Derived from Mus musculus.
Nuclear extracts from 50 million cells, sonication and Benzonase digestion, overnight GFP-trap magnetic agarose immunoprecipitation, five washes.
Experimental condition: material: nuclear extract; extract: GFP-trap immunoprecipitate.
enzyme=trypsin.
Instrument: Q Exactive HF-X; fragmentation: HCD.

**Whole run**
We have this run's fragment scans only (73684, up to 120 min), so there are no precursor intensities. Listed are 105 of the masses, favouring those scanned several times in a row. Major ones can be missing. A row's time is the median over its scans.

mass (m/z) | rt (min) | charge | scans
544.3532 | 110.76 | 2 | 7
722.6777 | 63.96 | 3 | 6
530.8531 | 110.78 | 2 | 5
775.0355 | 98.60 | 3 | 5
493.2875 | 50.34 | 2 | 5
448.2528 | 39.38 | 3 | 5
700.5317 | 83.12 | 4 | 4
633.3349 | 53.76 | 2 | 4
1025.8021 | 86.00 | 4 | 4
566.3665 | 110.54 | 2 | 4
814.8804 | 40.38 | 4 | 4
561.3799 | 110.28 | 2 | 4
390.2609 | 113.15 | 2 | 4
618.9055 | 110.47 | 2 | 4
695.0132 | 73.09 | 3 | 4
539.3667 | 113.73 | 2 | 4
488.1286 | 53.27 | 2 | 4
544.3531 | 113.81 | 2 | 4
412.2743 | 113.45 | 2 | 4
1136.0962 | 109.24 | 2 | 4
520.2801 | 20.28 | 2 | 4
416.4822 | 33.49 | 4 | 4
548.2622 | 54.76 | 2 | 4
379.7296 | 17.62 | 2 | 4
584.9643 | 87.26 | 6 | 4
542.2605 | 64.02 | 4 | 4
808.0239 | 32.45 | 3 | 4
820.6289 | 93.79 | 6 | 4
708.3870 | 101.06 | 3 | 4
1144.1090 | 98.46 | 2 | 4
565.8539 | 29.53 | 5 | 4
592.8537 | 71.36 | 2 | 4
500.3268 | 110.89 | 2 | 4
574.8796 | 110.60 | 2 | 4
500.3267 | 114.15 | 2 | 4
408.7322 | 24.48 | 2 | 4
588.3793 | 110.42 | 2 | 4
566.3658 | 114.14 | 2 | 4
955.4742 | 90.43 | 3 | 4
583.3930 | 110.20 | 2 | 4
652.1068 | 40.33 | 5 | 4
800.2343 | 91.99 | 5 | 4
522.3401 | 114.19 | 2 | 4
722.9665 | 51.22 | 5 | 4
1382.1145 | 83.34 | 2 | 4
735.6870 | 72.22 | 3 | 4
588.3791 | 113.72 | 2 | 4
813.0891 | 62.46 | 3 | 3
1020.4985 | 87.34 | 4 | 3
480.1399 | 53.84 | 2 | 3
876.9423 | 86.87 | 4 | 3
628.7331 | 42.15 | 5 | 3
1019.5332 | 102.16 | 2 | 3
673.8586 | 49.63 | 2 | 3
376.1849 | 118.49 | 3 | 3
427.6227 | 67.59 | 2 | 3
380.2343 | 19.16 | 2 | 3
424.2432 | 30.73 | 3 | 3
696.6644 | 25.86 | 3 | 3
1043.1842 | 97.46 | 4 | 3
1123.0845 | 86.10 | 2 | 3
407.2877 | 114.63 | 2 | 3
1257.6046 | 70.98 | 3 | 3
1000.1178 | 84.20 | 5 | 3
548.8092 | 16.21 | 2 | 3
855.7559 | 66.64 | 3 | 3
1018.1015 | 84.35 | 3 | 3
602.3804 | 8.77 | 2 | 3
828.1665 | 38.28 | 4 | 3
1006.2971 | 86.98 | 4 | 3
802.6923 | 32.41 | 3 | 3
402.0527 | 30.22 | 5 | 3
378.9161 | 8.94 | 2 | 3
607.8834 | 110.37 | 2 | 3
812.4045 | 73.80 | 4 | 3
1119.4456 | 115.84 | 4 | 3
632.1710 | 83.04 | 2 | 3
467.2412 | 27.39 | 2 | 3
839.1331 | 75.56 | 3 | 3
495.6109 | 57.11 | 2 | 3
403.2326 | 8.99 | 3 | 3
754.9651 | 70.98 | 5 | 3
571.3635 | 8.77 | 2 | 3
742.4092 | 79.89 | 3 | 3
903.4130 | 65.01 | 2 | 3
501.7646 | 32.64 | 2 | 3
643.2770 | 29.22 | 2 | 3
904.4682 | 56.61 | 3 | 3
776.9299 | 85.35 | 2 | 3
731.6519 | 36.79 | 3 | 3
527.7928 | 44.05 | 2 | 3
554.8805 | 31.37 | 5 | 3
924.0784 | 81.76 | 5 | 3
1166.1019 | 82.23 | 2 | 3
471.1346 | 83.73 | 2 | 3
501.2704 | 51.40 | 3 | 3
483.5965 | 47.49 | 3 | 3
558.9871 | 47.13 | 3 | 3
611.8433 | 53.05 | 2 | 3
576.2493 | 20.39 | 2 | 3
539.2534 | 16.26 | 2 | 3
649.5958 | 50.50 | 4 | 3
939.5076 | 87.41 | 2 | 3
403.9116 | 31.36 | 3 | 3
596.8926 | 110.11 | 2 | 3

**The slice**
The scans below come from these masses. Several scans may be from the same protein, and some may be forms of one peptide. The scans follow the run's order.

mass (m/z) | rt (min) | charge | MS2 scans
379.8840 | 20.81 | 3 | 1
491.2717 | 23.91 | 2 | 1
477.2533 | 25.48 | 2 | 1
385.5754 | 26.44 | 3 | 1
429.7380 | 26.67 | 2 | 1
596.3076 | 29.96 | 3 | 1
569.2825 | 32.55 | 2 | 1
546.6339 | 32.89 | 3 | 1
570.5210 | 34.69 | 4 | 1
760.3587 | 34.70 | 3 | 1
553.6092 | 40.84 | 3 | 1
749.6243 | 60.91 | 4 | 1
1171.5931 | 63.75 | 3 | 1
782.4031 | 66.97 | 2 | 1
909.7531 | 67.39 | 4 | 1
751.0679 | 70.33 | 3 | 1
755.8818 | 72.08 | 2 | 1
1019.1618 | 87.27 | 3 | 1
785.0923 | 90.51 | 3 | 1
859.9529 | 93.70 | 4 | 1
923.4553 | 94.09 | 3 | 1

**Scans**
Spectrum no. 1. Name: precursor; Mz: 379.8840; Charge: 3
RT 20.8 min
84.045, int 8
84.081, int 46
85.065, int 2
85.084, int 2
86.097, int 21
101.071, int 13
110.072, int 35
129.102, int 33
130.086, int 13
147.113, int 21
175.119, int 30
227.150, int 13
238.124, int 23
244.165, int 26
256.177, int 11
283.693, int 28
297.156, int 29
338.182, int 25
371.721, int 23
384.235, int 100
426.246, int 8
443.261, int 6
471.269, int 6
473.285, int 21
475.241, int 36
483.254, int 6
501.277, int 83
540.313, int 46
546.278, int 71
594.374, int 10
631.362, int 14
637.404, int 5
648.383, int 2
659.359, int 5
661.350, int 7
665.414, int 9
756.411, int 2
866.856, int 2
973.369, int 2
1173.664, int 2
Fragment assignments: imm. Q-NH3 = 84.045, imm. K-NH3 = 84.081, imm. K-NH3 13C = 85.084, imm. L/I = 86.097, imm. Q = 101.071, y_1-H2O = 129.102, y_1-NH3 = 130.086, y_1 = 147.113, y_2 = 244.165, PAQ internal = 297.156, b_4-H2O = 426.246, y_4 = 443.261, a_5 = 473.285, b_5 = 501.277, y_5 = 540.313
Shortlist:
- RLSSGPPAQPK | firm
Source protein: PHD finger protein 11 (Phf11, A6H5X4)
Another precursor seems to contribute: VRQPIAHYR (3+, m/z 380.55): y_1 = 175.119, b_2 = 256.177, y_2 = 338.182, b_3 = 384.235, y_3 = 475.241, y_4 = 546.278, b_5 = 594.374, y_5 = 659.359, y_6 = 756.411

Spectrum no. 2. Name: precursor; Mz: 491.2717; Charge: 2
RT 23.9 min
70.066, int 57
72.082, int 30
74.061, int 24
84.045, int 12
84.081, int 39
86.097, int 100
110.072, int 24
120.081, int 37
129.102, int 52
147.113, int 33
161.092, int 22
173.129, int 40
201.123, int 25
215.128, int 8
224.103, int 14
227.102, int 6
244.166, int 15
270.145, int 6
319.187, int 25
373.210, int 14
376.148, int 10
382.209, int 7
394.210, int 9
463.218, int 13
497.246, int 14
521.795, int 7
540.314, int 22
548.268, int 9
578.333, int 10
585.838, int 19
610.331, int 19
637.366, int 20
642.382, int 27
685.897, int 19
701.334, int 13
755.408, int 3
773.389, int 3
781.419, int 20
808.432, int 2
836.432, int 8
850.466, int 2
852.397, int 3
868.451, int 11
Compared with scan 1, the neutral mass is about 156.10 Da lighter. Shared peaks include scan 1's y_1, y_2 and y_5.
Fragment assignments: imm. P = 70.066, imm. Q-NH3 = 84.045, imm. K-NH3 = 84.081, imm. L/I = 86.097, y_1-H2O = 129.102, y_1 = 147.113, a_2 = 173.129, b_2 = 201.123, y_2 = 244.166, b_3-H2O = 270.145, y_6++ = 319.187, y_8-H2O++ = 382.209, PPAQ internal = 394.210, y_5 = 540.314, y_6 = 637.366, y_8 = 781.419, y_9 = 868.451
Shortlist:
- LSSGPPAQPK | firm
Source protein: PHD finger protein 11 (Phf11, A6H5X4)
Another precursor seems to contribute: GRGPELPEK (2+, m/z 491.77): y_3 = 373.210, b_5 = 497.246, b_6 = 610.331, b_8 = 836.432

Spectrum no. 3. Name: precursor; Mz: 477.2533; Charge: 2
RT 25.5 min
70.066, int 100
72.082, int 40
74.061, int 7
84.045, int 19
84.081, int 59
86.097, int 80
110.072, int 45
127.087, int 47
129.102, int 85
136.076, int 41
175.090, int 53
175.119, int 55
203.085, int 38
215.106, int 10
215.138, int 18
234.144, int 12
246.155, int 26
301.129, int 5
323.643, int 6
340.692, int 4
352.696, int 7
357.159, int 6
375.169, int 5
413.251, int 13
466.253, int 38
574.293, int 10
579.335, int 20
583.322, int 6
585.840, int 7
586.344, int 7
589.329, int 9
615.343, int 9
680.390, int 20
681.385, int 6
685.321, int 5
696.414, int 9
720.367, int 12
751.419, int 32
Fragment assignments: imm. P = 70.066, imm. T = 74.061, imm. L/I = 86.097, imm. H = 110.072, a_2 = 175.090, y_1 = 175.119, b_2 = 203.085, TL internal = 215.138, y_6++ = 340.692, b_4-H2O = 357.159, b_4 = 375.169, y_4 = 466.253, y_5 = 579.335, y_6 = 680.390, y_7 = 751.419
Shortlist:
- AMATLGPHR | firm
Source protein: Breast cancer metastasis-suppressor 1-like protein (Brms1l, Q3U1T3)

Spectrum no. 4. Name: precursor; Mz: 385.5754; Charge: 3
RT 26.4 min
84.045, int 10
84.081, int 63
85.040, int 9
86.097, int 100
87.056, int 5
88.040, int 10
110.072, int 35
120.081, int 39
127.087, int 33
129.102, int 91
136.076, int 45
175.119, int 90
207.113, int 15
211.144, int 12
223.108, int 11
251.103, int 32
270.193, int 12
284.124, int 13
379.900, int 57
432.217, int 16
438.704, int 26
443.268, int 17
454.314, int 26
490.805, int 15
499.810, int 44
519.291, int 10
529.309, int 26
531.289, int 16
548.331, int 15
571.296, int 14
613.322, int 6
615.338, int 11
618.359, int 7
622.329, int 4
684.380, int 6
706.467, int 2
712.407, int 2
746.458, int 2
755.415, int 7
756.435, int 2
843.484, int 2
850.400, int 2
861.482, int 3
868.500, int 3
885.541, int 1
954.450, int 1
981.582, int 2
Fragment assignments: imm. E-H2O = 84.045, imm. L/I = 86.097, b_2-NH3++ = 127.087, y_1 = 175.119, b_2 = 270.193, p-NH3+++ = 379.900, y_3 = 432.217, y_7++ = 443.268, b_4 = 454.314, b_8++ = 490.805, y_8++ = 499.810, y_4-NH3 = 571.296, y_5-NH3 = 684.380, b_6-NH3 = 706.467, y_6-NH3 = 755.415, y_7-NH3 = 868.500, y_8-NH3 = 981.582
Shortlist:
- RLIALRQER | firm
Source protein: Serine/Arginine-related protein 53 (Rsrc1, Q9DBU6)

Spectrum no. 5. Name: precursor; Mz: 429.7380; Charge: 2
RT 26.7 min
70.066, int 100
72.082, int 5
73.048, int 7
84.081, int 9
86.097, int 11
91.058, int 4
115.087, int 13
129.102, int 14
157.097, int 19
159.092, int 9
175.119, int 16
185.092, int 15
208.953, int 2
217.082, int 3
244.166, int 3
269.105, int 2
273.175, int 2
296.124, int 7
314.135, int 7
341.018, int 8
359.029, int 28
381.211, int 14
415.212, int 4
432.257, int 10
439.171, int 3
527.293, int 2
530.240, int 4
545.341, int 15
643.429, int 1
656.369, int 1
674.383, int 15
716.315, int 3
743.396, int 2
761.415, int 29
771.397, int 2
Fragment assignments: imm. P = 70.066, imm. L/I = 86.097, a_2 = 157.097, y_1 = 175.119, b_2 = 185.092, y_5++ = 273.175, b_3-H2O = 296.124, b_3 = 314.135, y_4 = 432.257, y_5 = 545.341, y_6-H2O = 656.369, y_6 = 674.383
Shortlist:
- SPEIISGR | fair
Source protein: Mitochondrial pyruvate carrier 1 (Mpc1, P63030), if the peptide is right

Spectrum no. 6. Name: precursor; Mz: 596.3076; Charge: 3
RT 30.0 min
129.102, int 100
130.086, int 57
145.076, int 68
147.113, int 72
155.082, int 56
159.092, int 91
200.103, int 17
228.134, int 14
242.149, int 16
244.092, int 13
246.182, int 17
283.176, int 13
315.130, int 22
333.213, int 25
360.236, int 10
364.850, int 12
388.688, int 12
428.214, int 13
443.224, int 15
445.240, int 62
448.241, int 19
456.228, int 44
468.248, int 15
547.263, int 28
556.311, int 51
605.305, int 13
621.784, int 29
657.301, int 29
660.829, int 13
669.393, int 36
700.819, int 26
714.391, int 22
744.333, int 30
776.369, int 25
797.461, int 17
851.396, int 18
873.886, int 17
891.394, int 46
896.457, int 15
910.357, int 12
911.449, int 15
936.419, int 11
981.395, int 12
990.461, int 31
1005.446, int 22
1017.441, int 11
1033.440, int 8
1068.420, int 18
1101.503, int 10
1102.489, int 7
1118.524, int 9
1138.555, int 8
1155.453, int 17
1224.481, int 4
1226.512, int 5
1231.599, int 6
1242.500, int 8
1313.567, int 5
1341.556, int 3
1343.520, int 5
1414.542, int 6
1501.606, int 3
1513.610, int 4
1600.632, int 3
Fragment assignments: y_1-H2O = 129.102, y_1-NH3 = 130.086, y_1 = 147.113, DQA internal = 315.130, y_7++ = 388.688, DQAI internal = 428.214, b_4 = 443.224, y_4 = 468.248, b_5 = 556.311, y_5 = 605.305, b_6 = 669.393, y_7 = 776.369, b_7 = 797.461, y_8 = 891.394, y_9 = 990.461, y_10-NH3 = 1101.503, y_10 = 1118.524, y_11 = 1231.599
Shortlist:
- KDQAILQVDGNHGTYK | firm
Source protein: PHD finger protein 11 (Phf11, A6H5X4)

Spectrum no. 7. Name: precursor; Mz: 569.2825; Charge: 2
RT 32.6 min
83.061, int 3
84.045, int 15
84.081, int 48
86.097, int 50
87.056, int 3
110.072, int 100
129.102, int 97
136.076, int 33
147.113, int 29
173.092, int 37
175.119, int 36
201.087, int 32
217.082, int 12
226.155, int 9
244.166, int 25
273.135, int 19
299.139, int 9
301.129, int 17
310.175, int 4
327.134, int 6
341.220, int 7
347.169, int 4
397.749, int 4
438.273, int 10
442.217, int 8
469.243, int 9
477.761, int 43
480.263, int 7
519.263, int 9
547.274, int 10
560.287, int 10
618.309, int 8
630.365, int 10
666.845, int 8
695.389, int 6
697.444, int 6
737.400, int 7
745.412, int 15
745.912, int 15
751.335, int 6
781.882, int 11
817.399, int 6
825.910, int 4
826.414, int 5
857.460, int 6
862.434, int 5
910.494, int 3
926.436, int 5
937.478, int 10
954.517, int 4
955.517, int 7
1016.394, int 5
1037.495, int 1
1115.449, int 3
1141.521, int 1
Fragment assignments: imm. E-H2O = 84.045, imm. K-NH3 = 84.081, y_1-H2O = 129.102, y_1 = 147.113, a_2 = 173.092, b_2 = 201.087, y_7++ = 469.243, y_3 = 480.263, y_5 = 737.400, y_7 = 937.478
Shortlist:
- AEAEEKWFK | good
Source protein: Serine/Arginine-related protein 53 (Rsrc1, Q9DBU6)

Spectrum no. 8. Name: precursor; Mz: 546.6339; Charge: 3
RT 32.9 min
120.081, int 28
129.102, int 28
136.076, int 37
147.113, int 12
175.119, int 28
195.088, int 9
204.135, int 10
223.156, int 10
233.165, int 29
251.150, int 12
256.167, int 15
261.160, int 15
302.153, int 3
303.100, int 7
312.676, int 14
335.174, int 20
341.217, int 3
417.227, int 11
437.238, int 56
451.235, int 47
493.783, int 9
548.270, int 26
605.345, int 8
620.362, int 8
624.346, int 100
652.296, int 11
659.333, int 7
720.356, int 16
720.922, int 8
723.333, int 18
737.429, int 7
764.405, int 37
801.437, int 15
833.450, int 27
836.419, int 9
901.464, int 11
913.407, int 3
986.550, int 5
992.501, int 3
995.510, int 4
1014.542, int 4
Fragment assignments: y_1 = 175.119, y_6++ = 312.676, b_9++ = 451.235, y_6 = 624.346, y_7 = 737.429, b_8 = 764.405, b_9 = 901.464, a_10 = 986.550, b_10 = 1014.542
Shortlist:
- LGDRPPGAHLPGPTPR | good
Source protein: Treslin (Ticrr, Q8BQ33)

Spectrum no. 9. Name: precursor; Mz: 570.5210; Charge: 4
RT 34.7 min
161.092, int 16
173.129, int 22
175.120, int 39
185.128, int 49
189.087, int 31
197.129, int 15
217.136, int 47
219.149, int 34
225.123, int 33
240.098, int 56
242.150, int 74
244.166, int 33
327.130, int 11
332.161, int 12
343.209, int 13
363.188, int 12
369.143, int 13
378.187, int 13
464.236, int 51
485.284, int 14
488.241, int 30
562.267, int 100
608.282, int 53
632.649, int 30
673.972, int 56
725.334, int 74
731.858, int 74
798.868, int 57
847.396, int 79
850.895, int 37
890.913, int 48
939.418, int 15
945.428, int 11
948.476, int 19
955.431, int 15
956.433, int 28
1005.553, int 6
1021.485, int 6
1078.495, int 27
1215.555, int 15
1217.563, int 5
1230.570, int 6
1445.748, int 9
Fragment assignments: TS-CO internal = 161.092, TS internal = 189.087, b_2-NH3 = 225.123, b_2 = 242.150, SPF internal = 332.161, y_3 = 363.188, y_4 = 464.236, y_11++ = 608.282, y_13++ = 725.334, y_14++ = 798.868, y_15++ = 847.396, b_15++ = 850.895, y_16++ = 890.913, y_17++ = 955.431, y_9 = 1021.485, y_10 = 1078.495, y_11 = 1215.555
Shortlist:
- LQQESPFSFHGNKAEDTSEK | firm
Source protein: Nuclear pore complex protein Nup50 (Nup50, Q9JIH2)

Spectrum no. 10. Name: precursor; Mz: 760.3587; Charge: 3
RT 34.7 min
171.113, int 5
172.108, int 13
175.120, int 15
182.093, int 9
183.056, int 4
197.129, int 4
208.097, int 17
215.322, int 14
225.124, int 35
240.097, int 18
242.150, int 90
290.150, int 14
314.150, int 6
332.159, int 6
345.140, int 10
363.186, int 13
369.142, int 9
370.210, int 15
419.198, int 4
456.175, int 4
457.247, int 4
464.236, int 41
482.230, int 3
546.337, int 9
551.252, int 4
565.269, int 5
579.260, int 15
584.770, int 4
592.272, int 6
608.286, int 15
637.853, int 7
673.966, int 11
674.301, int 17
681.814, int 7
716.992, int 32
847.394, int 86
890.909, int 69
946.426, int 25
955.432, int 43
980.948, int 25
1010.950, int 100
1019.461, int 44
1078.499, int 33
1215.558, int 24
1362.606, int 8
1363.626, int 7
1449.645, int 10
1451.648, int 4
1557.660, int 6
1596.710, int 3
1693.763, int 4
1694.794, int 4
The same neutral mass as scan 9, at another charge and at about the same time. Shared peaks include that scan's y_3, y_4, y_10, y_11, y_11++, y_15++, y_16++ and y_17++.
Fragment assignments: b_2-NH3 = 225.124, b_2 = 242.150, SPF-H2O internal = 314.150, SPF internal = 332.159, QES internal = 345.140, y_3 = 363.186, b_3 = 370.210, y_4 = 464.236, b_4-NH3 = 482.230, y_5 = 579.260, b_10-H2O++ = 592.272, y_11++ = 608.286, y_12++ = 681.814, y_15++ = 847.394, y_16++ = 890.909, y_17-H2O++ = 946.426, y_17++ = 955.432, y_18-NH3++ = 1010.950, y_18++ = 1019.461, y_10 = 1078.499, y_11 = 1215.558, y_12 = 1362.606, y_13 = 1449.645, y_14 = 1596.710, y_15 = 1693.763
Shortlist:
- LQQESPFSFHGNKAEDTSEK | firm
Source protein: Nuclear pore complex protein Nup50 (Nup50, Q9JIH2)

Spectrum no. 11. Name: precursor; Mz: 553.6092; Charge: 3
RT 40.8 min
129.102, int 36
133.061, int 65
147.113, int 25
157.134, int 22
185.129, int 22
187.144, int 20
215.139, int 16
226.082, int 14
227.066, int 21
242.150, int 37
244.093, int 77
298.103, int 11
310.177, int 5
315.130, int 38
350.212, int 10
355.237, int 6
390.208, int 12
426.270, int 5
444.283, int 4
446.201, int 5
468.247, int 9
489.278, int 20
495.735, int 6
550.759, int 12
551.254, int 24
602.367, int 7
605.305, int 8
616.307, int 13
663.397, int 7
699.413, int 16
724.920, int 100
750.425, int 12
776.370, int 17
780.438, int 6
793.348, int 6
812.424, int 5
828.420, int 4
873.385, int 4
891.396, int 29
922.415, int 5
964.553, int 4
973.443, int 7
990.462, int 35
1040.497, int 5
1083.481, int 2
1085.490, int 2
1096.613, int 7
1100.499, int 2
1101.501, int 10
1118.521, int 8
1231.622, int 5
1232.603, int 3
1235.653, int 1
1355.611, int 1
Compared with scan 6, the neutral mass is about 128.10 Da lighter. The peaks in common include scan 6's y_1, y_4, y_5, y_7, y_8, y_9 and y_10. Moved by the same mass: scan 6's b_4 to 315.130 (b_3 here).
Fragment assignments: y_1-H2O = 129.102, y_1 = 147.113, AI-CO internal = 157.134, AI internal = 185.129, b_2-H2O = 226.082, b_2-NH3 = 227.066, LQ internal = 242.150, b_2 = 244.093, b_3-NH3 = 298.103, y_2 = 310.177, b_3 = 315.130, ILQ internal = 355.237, QAIL internal = 426.270, y_8++ = 446.201, y_4 = 468.247, y_9++ = 495.735, y_10-H2O++ = 550.759, y_10-NH3++ = 551.254, y_5 = 605.305, y_11++ = 616.307, y_7 = 776.370, y_8-H2O = 873.385, y_8 = 891.396, y_9-NH3 = 973.443, y_9 = 990.462, y_10-NH3 = 1101.501, y_10 = 1118.521
Shortlist:
- DQAILQVDGNHGTYK | firm
Source protein: PHD finger protein 11 (Phf11, A6H5X4)

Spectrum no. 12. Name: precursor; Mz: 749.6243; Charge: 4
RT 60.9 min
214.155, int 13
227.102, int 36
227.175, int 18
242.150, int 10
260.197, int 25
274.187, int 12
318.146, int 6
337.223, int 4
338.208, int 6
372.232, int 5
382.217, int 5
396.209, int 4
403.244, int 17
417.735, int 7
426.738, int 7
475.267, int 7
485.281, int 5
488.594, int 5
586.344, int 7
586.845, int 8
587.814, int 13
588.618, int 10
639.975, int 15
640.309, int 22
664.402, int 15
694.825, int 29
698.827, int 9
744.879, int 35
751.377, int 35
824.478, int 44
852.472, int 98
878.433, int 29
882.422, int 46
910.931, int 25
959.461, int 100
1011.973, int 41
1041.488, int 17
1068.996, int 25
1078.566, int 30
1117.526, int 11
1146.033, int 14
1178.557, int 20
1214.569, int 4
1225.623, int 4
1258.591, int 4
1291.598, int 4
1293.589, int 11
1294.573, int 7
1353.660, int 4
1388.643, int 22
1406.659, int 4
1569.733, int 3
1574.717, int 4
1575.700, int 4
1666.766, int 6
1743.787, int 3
Fragment assignments: LQ-CO internal = 214.155, PE internal = 227.102, LQ internal = 242.150, b_7-H2O++ = 382.217, y_6++ = 396.209, b_3 = 403.244, b_8-H2O++ = 417.735, b_8++ = 426.738, b_9++ = 475.267, y_14+++ = 588.618, y_16+++ = 639.975, y_16+++ 13C = 640.309, y_11-H2O++ = 694.825, a_8 = 824.478, b_8 = 852.472, y_7 = 878.433, y_14++ = 882.422, y_15++ = 910.931, y_16++ = 959.461, y_8 = 1041.488, b_10 = 1078.566, y_9 = 1178.557, y_10 = 1293.589, b_24++ = 1353.660, y_11-H2O = 1388.643, y_11 = 1406.659, y_12 = 1569.733, y_13 = 1666.766
Shortlist:
- FVRPPPSAPEPGPPYLDHYSPYLQDR | firm
Source protein: Roquin-1 (Rc3h1, Q4VGL6)

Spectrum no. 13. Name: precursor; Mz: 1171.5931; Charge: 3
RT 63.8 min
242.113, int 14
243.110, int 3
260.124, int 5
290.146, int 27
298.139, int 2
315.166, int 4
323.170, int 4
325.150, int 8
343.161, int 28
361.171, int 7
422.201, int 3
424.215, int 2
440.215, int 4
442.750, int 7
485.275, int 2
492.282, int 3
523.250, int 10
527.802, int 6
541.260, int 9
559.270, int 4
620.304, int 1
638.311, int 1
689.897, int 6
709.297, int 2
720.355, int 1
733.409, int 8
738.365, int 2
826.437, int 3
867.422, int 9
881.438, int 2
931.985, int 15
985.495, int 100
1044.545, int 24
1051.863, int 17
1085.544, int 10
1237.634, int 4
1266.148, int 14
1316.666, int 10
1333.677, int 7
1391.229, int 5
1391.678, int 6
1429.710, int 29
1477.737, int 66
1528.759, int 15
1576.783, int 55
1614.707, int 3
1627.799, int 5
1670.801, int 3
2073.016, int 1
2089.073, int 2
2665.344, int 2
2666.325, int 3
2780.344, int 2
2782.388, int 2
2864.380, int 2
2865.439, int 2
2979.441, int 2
Fragment assignments: b_3-H2O = 242.113, b_3 = 260.124, y_2 = 290.146, GGSL internal = 315.166, PPQ internal = 323.170, b_4-H2O = 343.161, b_4 = 361.171, TPPQ internal = 424.215, b_5-H2O = 440.215, y_7++ = 442.750, y_8++ = 492.282, y_9++ = 527.802, b_6-H2O = 541.260, b_6 = 559.270, b_7-H2O = 638.311, y_12++ = 689.897, y_13++ = 733.409, y_15++ = 826.437, b_9 = 881.438, y_17++ = 931.985, y_19++ = 1044.545, y_23++ = 1237.634, y_24++ = 1266.148, y_25++ = 1316.666, y_28++ = 1477.737, y_30++ = 1576.783
Shortlist:
- TASTPTPPQTGGSLEPQPNGESPQVAVIIRPDDR | good
Source protein: Eukaryotic translation initiation factor 4 gamma 1 (Eif4g1, Q6NZJ6)

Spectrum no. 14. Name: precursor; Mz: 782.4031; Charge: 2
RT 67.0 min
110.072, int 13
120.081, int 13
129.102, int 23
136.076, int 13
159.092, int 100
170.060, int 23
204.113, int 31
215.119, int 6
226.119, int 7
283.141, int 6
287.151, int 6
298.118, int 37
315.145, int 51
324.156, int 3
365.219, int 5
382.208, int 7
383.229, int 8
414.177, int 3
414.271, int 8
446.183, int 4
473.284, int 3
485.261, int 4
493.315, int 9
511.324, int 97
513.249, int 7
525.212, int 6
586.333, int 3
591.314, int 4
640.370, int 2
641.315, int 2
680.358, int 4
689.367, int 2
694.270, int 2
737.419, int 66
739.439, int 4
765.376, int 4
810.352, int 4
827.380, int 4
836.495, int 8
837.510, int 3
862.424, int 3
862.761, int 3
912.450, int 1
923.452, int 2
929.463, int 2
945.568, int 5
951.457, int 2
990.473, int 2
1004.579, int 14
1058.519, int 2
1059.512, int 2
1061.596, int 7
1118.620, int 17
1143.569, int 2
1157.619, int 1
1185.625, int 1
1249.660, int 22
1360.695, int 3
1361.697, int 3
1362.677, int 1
Fragment assignments: y_1-H2O = 129.102, imm. W = 159.092, GPA internal = 226.119, GGPA internal = 283.141, a_2 = 287.151, b_2-NH3 = 298.118, b_2 = 315.145, PEP internal = 324.156, PAVP internal = 365.219, y_4 = 414.271, b_3 = 446.183, y_5 = 511.324, PAVPEP internal = 591.314, y_6 = 640.370, y_14-H2O++ = 680.358, y_14++ = 689.367, y_7 = 737.419, b_8-NH3 = 810.352, b_8 = 827.380, y_8 = 836.495, y_10 = 1004.579, y_11 = 1061.596, y_12 = 1118.620, y_13 = 1249.660, y_14-NH3 = 1360.695, y_14-NH3 13C = 1361.697
Shortlist:
- WQMGGPAVPEPPGLK | firm
Source protein: Elongin BC and Polycomb repressive complex 2-associated protein (Epop, Q7TNS8)

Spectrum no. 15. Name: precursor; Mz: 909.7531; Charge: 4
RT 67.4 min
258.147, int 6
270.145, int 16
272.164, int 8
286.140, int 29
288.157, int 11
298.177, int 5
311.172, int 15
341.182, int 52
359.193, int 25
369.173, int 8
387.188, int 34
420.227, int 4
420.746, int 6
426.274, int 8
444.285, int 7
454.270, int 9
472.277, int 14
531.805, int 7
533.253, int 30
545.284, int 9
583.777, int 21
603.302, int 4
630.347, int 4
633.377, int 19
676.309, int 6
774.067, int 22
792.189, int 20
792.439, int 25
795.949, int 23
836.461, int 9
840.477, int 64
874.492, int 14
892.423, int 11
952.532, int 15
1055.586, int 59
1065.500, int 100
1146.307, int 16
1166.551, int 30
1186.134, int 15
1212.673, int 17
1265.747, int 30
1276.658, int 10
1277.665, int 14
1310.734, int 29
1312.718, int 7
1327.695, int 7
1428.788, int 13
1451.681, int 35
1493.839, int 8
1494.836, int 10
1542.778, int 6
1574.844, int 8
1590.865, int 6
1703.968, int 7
Fragment assignments: b_3-H2O = 270.145, ISA internal = 272.164, b_3 = 288.157, PVT internal = 298.177, PVN internal = 311.172, b_4-H2O = 341.182, b_4 = 359.193, y_7++ = 420.746, PVTK internal = 426.274, a_5 = 444.285, b_5-H2O = 454.270, b_5 = 472.277, PVNPH internal = 545.284, y_5 = 630.347, y_11++ = 633.377, y_14++ = 795.949, y_7 = 840.477, y_29+++ = 1055.586, b_23++ = 1186.134, b_12 = 1212.673, y_11 = 1265.747, y_24++ = 1310.734, y_13 = 1493.839, b_29-H2O++ = 1494.836, y_14 = 1590.865, y_15 = 1703.968
Shortlist:
- SISALPVNPHPVPPRGPTDLPPMPVTKPIQMVPR | good
Source protein: Roquin-1 (Rc3h1, Q4VGL6)

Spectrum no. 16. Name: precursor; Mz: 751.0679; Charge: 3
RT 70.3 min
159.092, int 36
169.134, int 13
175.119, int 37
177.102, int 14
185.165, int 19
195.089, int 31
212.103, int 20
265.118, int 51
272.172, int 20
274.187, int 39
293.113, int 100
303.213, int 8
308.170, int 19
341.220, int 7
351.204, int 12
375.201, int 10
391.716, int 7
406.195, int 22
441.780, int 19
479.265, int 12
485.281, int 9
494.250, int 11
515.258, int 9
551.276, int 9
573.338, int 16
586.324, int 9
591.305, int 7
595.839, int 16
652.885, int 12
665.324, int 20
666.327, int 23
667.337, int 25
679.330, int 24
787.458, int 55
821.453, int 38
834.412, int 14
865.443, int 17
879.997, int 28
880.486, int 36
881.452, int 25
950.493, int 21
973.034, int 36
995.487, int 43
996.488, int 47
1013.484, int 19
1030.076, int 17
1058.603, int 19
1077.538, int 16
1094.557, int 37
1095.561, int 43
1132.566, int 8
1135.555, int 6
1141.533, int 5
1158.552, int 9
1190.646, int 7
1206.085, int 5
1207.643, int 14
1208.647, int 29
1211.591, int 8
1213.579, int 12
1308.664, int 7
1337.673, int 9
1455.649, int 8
Fragment assignments: no ion series assigned
Shortlist: no peptide assigned

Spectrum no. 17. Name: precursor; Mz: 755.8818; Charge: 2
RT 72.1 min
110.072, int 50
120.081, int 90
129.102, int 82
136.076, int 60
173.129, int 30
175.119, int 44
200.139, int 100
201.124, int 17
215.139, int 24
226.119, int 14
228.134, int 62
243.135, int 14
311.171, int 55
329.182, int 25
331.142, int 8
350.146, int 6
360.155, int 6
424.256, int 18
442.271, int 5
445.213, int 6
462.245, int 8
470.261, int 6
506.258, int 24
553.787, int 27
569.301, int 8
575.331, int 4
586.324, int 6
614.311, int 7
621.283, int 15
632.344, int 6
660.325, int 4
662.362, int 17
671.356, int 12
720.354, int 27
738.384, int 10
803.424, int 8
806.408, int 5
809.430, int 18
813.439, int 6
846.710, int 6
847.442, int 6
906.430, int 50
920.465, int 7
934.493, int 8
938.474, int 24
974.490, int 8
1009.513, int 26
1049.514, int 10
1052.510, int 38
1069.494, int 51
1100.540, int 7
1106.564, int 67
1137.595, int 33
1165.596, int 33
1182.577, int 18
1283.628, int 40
Fragment assignments: imm. Y = 136.076, y_1 = 175.119, a_2 = 200.139, IT internal = 215.139, b_2 = 228.134, b_3-H2O = 311.171, b_3 = 329.182, b_4-H2O = 424.256, y_4 = 506.258, y_5 = 621.283, y_6 = 720.354, y_7 = 906.430, y_8 = 1069.494, y_9 = 1182.577, y_10 = 1283.628
Shortlist:
- NITLYWVDTTER | firm
Source protein: Treslin (Ticrr, Q8BQ33)

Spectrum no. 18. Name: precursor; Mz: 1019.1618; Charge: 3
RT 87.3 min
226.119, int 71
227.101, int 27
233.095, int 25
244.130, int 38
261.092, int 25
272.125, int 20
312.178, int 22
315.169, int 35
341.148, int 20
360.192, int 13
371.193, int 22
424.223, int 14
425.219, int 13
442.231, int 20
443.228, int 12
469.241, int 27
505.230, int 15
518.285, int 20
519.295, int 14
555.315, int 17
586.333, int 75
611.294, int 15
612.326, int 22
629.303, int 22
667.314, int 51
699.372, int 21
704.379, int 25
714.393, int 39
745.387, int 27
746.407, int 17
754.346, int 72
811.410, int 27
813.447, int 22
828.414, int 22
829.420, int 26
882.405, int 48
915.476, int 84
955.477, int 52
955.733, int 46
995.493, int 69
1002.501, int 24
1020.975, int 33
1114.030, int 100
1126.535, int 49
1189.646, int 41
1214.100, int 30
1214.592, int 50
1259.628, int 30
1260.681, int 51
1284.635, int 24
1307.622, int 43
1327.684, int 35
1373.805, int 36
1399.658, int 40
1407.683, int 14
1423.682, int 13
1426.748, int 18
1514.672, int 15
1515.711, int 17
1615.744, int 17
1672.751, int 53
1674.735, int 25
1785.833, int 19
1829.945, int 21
Fragment assignments: b_3-H2O = 226.119, PE internal = 227.101, b_3 = 244.130, y_2 = 312.178, b_4 = 315.169, PVSS internal = 371.193, b_5-H2O = 425.219, PVSSA internal = 442.231, b_5 = 443.228, PVSSAL internal = 555.315, b_6-H2O = 611.294, b_6 = 629.303, y_5 = 667.314, y_6 = 754.346, b_8-H2O = 811.410, b_8 = 829.420, y_7 = 882.405, y_8 = 995.493, y_20++ = 1114.030, y_9 = 1126.535, y_22++ = 1214.100, y_22++ 13C = 1214.592, y_11 = 1399.658, y_12 = 1514.672, y_13 = 1615.744, y_14 = 1672.751, y_15 = 1785.833
Shortlist:
- GSVAQWSLPVSSALGTDSWMLQSPEEHR | firm
Source protein: Treslin (Ticrr, Q8BQ33)

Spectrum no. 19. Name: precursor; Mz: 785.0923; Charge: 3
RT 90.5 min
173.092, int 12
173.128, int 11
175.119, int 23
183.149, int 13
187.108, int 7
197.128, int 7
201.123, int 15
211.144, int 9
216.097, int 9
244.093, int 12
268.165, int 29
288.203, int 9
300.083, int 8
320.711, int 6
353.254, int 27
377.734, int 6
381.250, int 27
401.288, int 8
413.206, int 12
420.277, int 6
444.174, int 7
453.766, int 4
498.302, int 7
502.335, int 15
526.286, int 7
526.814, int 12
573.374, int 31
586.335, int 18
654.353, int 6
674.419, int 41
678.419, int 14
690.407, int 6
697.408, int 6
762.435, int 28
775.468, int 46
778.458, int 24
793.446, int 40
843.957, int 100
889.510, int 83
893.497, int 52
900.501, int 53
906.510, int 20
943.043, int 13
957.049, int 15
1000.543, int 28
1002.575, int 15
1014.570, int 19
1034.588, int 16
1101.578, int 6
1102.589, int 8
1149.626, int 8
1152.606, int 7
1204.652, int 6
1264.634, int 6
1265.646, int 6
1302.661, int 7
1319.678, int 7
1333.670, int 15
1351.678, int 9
Fragment assignments: TA internal = 173.092, TV-CO internal = 173.128, y_1 = 175.119, a_2 = 183.149, TV internal = 201.123, b_2 = 211.144, NT internal = 216.097, QD internal = 244.093, b_3 = 268.165, y_2 = 288.203, a_4 = 353.254, b_4 = 381.250, y_3 = 401.288, PTVD internal = 413.206, y_4 = 502.335, PTVDL internal = 526.286, y_5 = 573.374, y_6 = 674.419, b_7 = 678.419, y_7 = 775.468, b_8 = 793.446, y_8 = 889.510, b_10 = 1034.588, b_11 = 1149.626, y_11 = 1204.652, b_12 = 1264.634, b_12 13C = 1265.646, y_12-NH3 = 1302.661, y_12 = 1319.678, b_13-H2O = 1333.670, b_13 = 1351.678
Shortlist:
- LPGIPTVDLQDDSLNTTATLIR | firm
Source protein: RNA-binding protein 48 (Rbm48, Q8K2X2)

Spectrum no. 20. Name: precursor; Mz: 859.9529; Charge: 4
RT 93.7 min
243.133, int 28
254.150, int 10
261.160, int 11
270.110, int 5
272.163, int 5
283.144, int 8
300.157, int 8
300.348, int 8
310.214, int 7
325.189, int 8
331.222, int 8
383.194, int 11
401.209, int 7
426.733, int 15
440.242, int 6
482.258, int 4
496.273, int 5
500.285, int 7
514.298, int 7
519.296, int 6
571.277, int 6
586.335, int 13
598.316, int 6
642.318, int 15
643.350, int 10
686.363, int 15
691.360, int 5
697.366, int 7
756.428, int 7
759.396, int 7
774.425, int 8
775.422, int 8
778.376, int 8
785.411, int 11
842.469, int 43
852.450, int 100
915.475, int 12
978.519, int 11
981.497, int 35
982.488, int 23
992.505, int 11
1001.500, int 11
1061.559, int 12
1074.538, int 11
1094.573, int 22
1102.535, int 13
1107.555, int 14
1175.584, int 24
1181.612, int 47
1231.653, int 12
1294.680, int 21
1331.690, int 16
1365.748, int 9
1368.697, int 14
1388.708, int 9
Fragment assignments: b_2 = 243.133, LF internal = 261.160, a_3 = 272.163, b_3 = 300.157, LPV internal = 310.214, PVQ internal = 325.189, b_4-H2O = 383.194, b_4 = 401.209, y_7++ = 426.733, y_3 = 440.242, b_5-H2O = 496.273, y_4 = 571.277, y_5 = 642.318, b_6-H2O = 643.350, b_7-H2O = 756.428, b_7 = 774.425, b_7 13C = 775.422, y_7 = 852.450, y_8 = 981.497, y_9 = 1094.573, y_10 = 1181.612, y_11 = 1294.680, y_23++ = 1331.690, y_12 = 1365.748
Shortlist:
- IEGTLFLPVQGKEIEETWAISLEPLAMHQR via the M+1 peak | good
- IEGTLFLPVQ(+0.98)GKEIEETWAISLEPLAMHQR | speculative
A deamidated peptide is hard to tell from a heavier isotope of the unmodified one.
Source protein: Treslin (Ticrr, Q8BQ33)

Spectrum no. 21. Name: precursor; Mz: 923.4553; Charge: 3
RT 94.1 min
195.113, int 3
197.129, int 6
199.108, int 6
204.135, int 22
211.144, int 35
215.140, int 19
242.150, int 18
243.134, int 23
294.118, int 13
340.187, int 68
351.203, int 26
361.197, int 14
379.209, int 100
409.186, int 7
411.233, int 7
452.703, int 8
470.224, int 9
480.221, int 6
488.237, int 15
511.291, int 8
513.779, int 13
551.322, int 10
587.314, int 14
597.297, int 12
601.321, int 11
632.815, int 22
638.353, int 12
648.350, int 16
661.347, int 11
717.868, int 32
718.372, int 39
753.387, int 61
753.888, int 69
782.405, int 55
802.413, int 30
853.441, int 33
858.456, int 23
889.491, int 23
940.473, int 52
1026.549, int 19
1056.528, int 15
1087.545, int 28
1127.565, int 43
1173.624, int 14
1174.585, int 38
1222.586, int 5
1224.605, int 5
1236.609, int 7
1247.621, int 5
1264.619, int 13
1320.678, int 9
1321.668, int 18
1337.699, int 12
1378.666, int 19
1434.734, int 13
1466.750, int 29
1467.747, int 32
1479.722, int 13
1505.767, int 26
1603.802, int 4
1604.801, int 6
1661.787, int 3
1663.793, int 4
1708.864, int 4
Fragment assignments: y_2 = 204.135, a_2 = 215.140, ALG internal = 242.150, b_2 = 243.134, y_3 = 351.203, b_5-H2O = 470.224, b_5 = 488.237, y_5 = 551.322, b_6 = 601.321, y_6 = 638.353, y_8 = 782.405, y_9 = 853.441, b_9 = 858.456, y_10 = 940.473, y_11 = 1087.545, y_12 = 1174.585, y_14 = 1378.666, y_15 = 1479.722
Shortlist:
- IESSALGSLSSGSLTGFSFSAGSSSLFGK | firm
Source protein: Nuclear pore complex protein Nup50 (Nup50, Q9JIH2)

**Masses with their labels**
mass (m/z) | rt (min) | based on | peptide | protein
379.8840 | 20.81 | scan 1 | RLSSGPPAQPK | Phf11
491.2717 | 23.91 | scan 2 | LSSGPPAQPK | Phf11
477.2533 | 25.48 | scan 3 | AMATLGPHR | Brms1l
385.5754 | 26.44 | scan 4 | RLIALRQER | Rsrc1
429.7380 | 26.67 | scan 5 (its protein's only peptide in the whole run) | SPEIISGR (uncertain) | Mpc1, if the peptide is right (rests on one peptide)
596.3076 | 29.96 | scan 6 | KDQAILQVDGNHGTYK | Phf11
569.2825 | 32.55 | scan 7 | AEAEEKWFK | Rsrc1
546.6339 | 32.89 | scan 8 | LGDRPPGAHLPGPTPR | Ticrr
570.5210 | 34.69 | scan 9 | LQQESPFSFHGNKAEDTSEK | Nup50
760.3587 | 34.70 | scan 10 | LQQESPFSFHGNKAEDTSEK | Nup50
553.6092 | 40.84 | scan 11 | DQAILQVDGNHGTYK | Phf11
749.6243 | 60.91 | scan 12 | FVRPPPSAPEPGPPYLDHYSPYLQDR | Rc3h1
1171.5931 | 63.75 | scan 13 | TASTPTPPQTGGSLEPQPNGESPQVAVIIRPDDR | Eif4g1
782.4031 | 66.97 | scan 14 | WQMGGPAVPEPPGLK | Epop
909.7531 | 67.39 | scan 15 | SISALPVNPHPVPPRGPTDLPPMPVTKPIQMVPR | Rc3h1
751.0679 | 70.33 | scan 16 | unknown | -
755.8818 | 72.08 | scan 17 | NITLYWVDTTER | Ticrr
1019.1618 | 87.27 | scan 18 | GSVAQWSLPVSSALGTDSWMLQSPEEHR | Ticrr
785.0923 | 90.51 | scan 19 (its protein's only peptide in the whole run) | LPGIPTVDLQDDSLNTTATLIR | Rbm48 (rests on one peptide)
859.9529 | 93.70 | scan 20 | IEGTLFLPVQGKEIEETWAISLEPLAMHQR via the M+1 peak | Ticrr
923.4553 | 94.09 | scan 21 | IESSALGSLSSGSLTGFSFSAGSSSLFGK | Nup50

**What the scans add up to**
- Scans 1, 2, 6 and 11: 4 peptides of PHD finger protein 11 (Phf11, A6H5X4). These scans cover residues 121-136 and 167-177 of its 337 residues.
- Scans 4 and 7: 2 peptides of Serine/Arginine-related protein 53 (Rsrc1, Q9DBU6). These scans cover residues 310-327 of its 334 residues.
- Scans 8, 17, 18 and 20: 4 peptides of Treslin (Ticrr, Q8BQ33). These scans cover residues 84-99, 208-219, 304-333 and 345-372 of its 1889 residues.
- Scans 9, 10 and 21: 2 peptides of Nuclear pore complex protein Nup50 (Nup50, Q9JIH2). These scans cover residues 230-249 and 275-303 of its 466 residues.
- Scans 12 and 15: 2 peptides of Roquin-1 (Rc3h1, Q4VGL6). These scans cover residues 546-579 and 623-648 of its 1130 residues.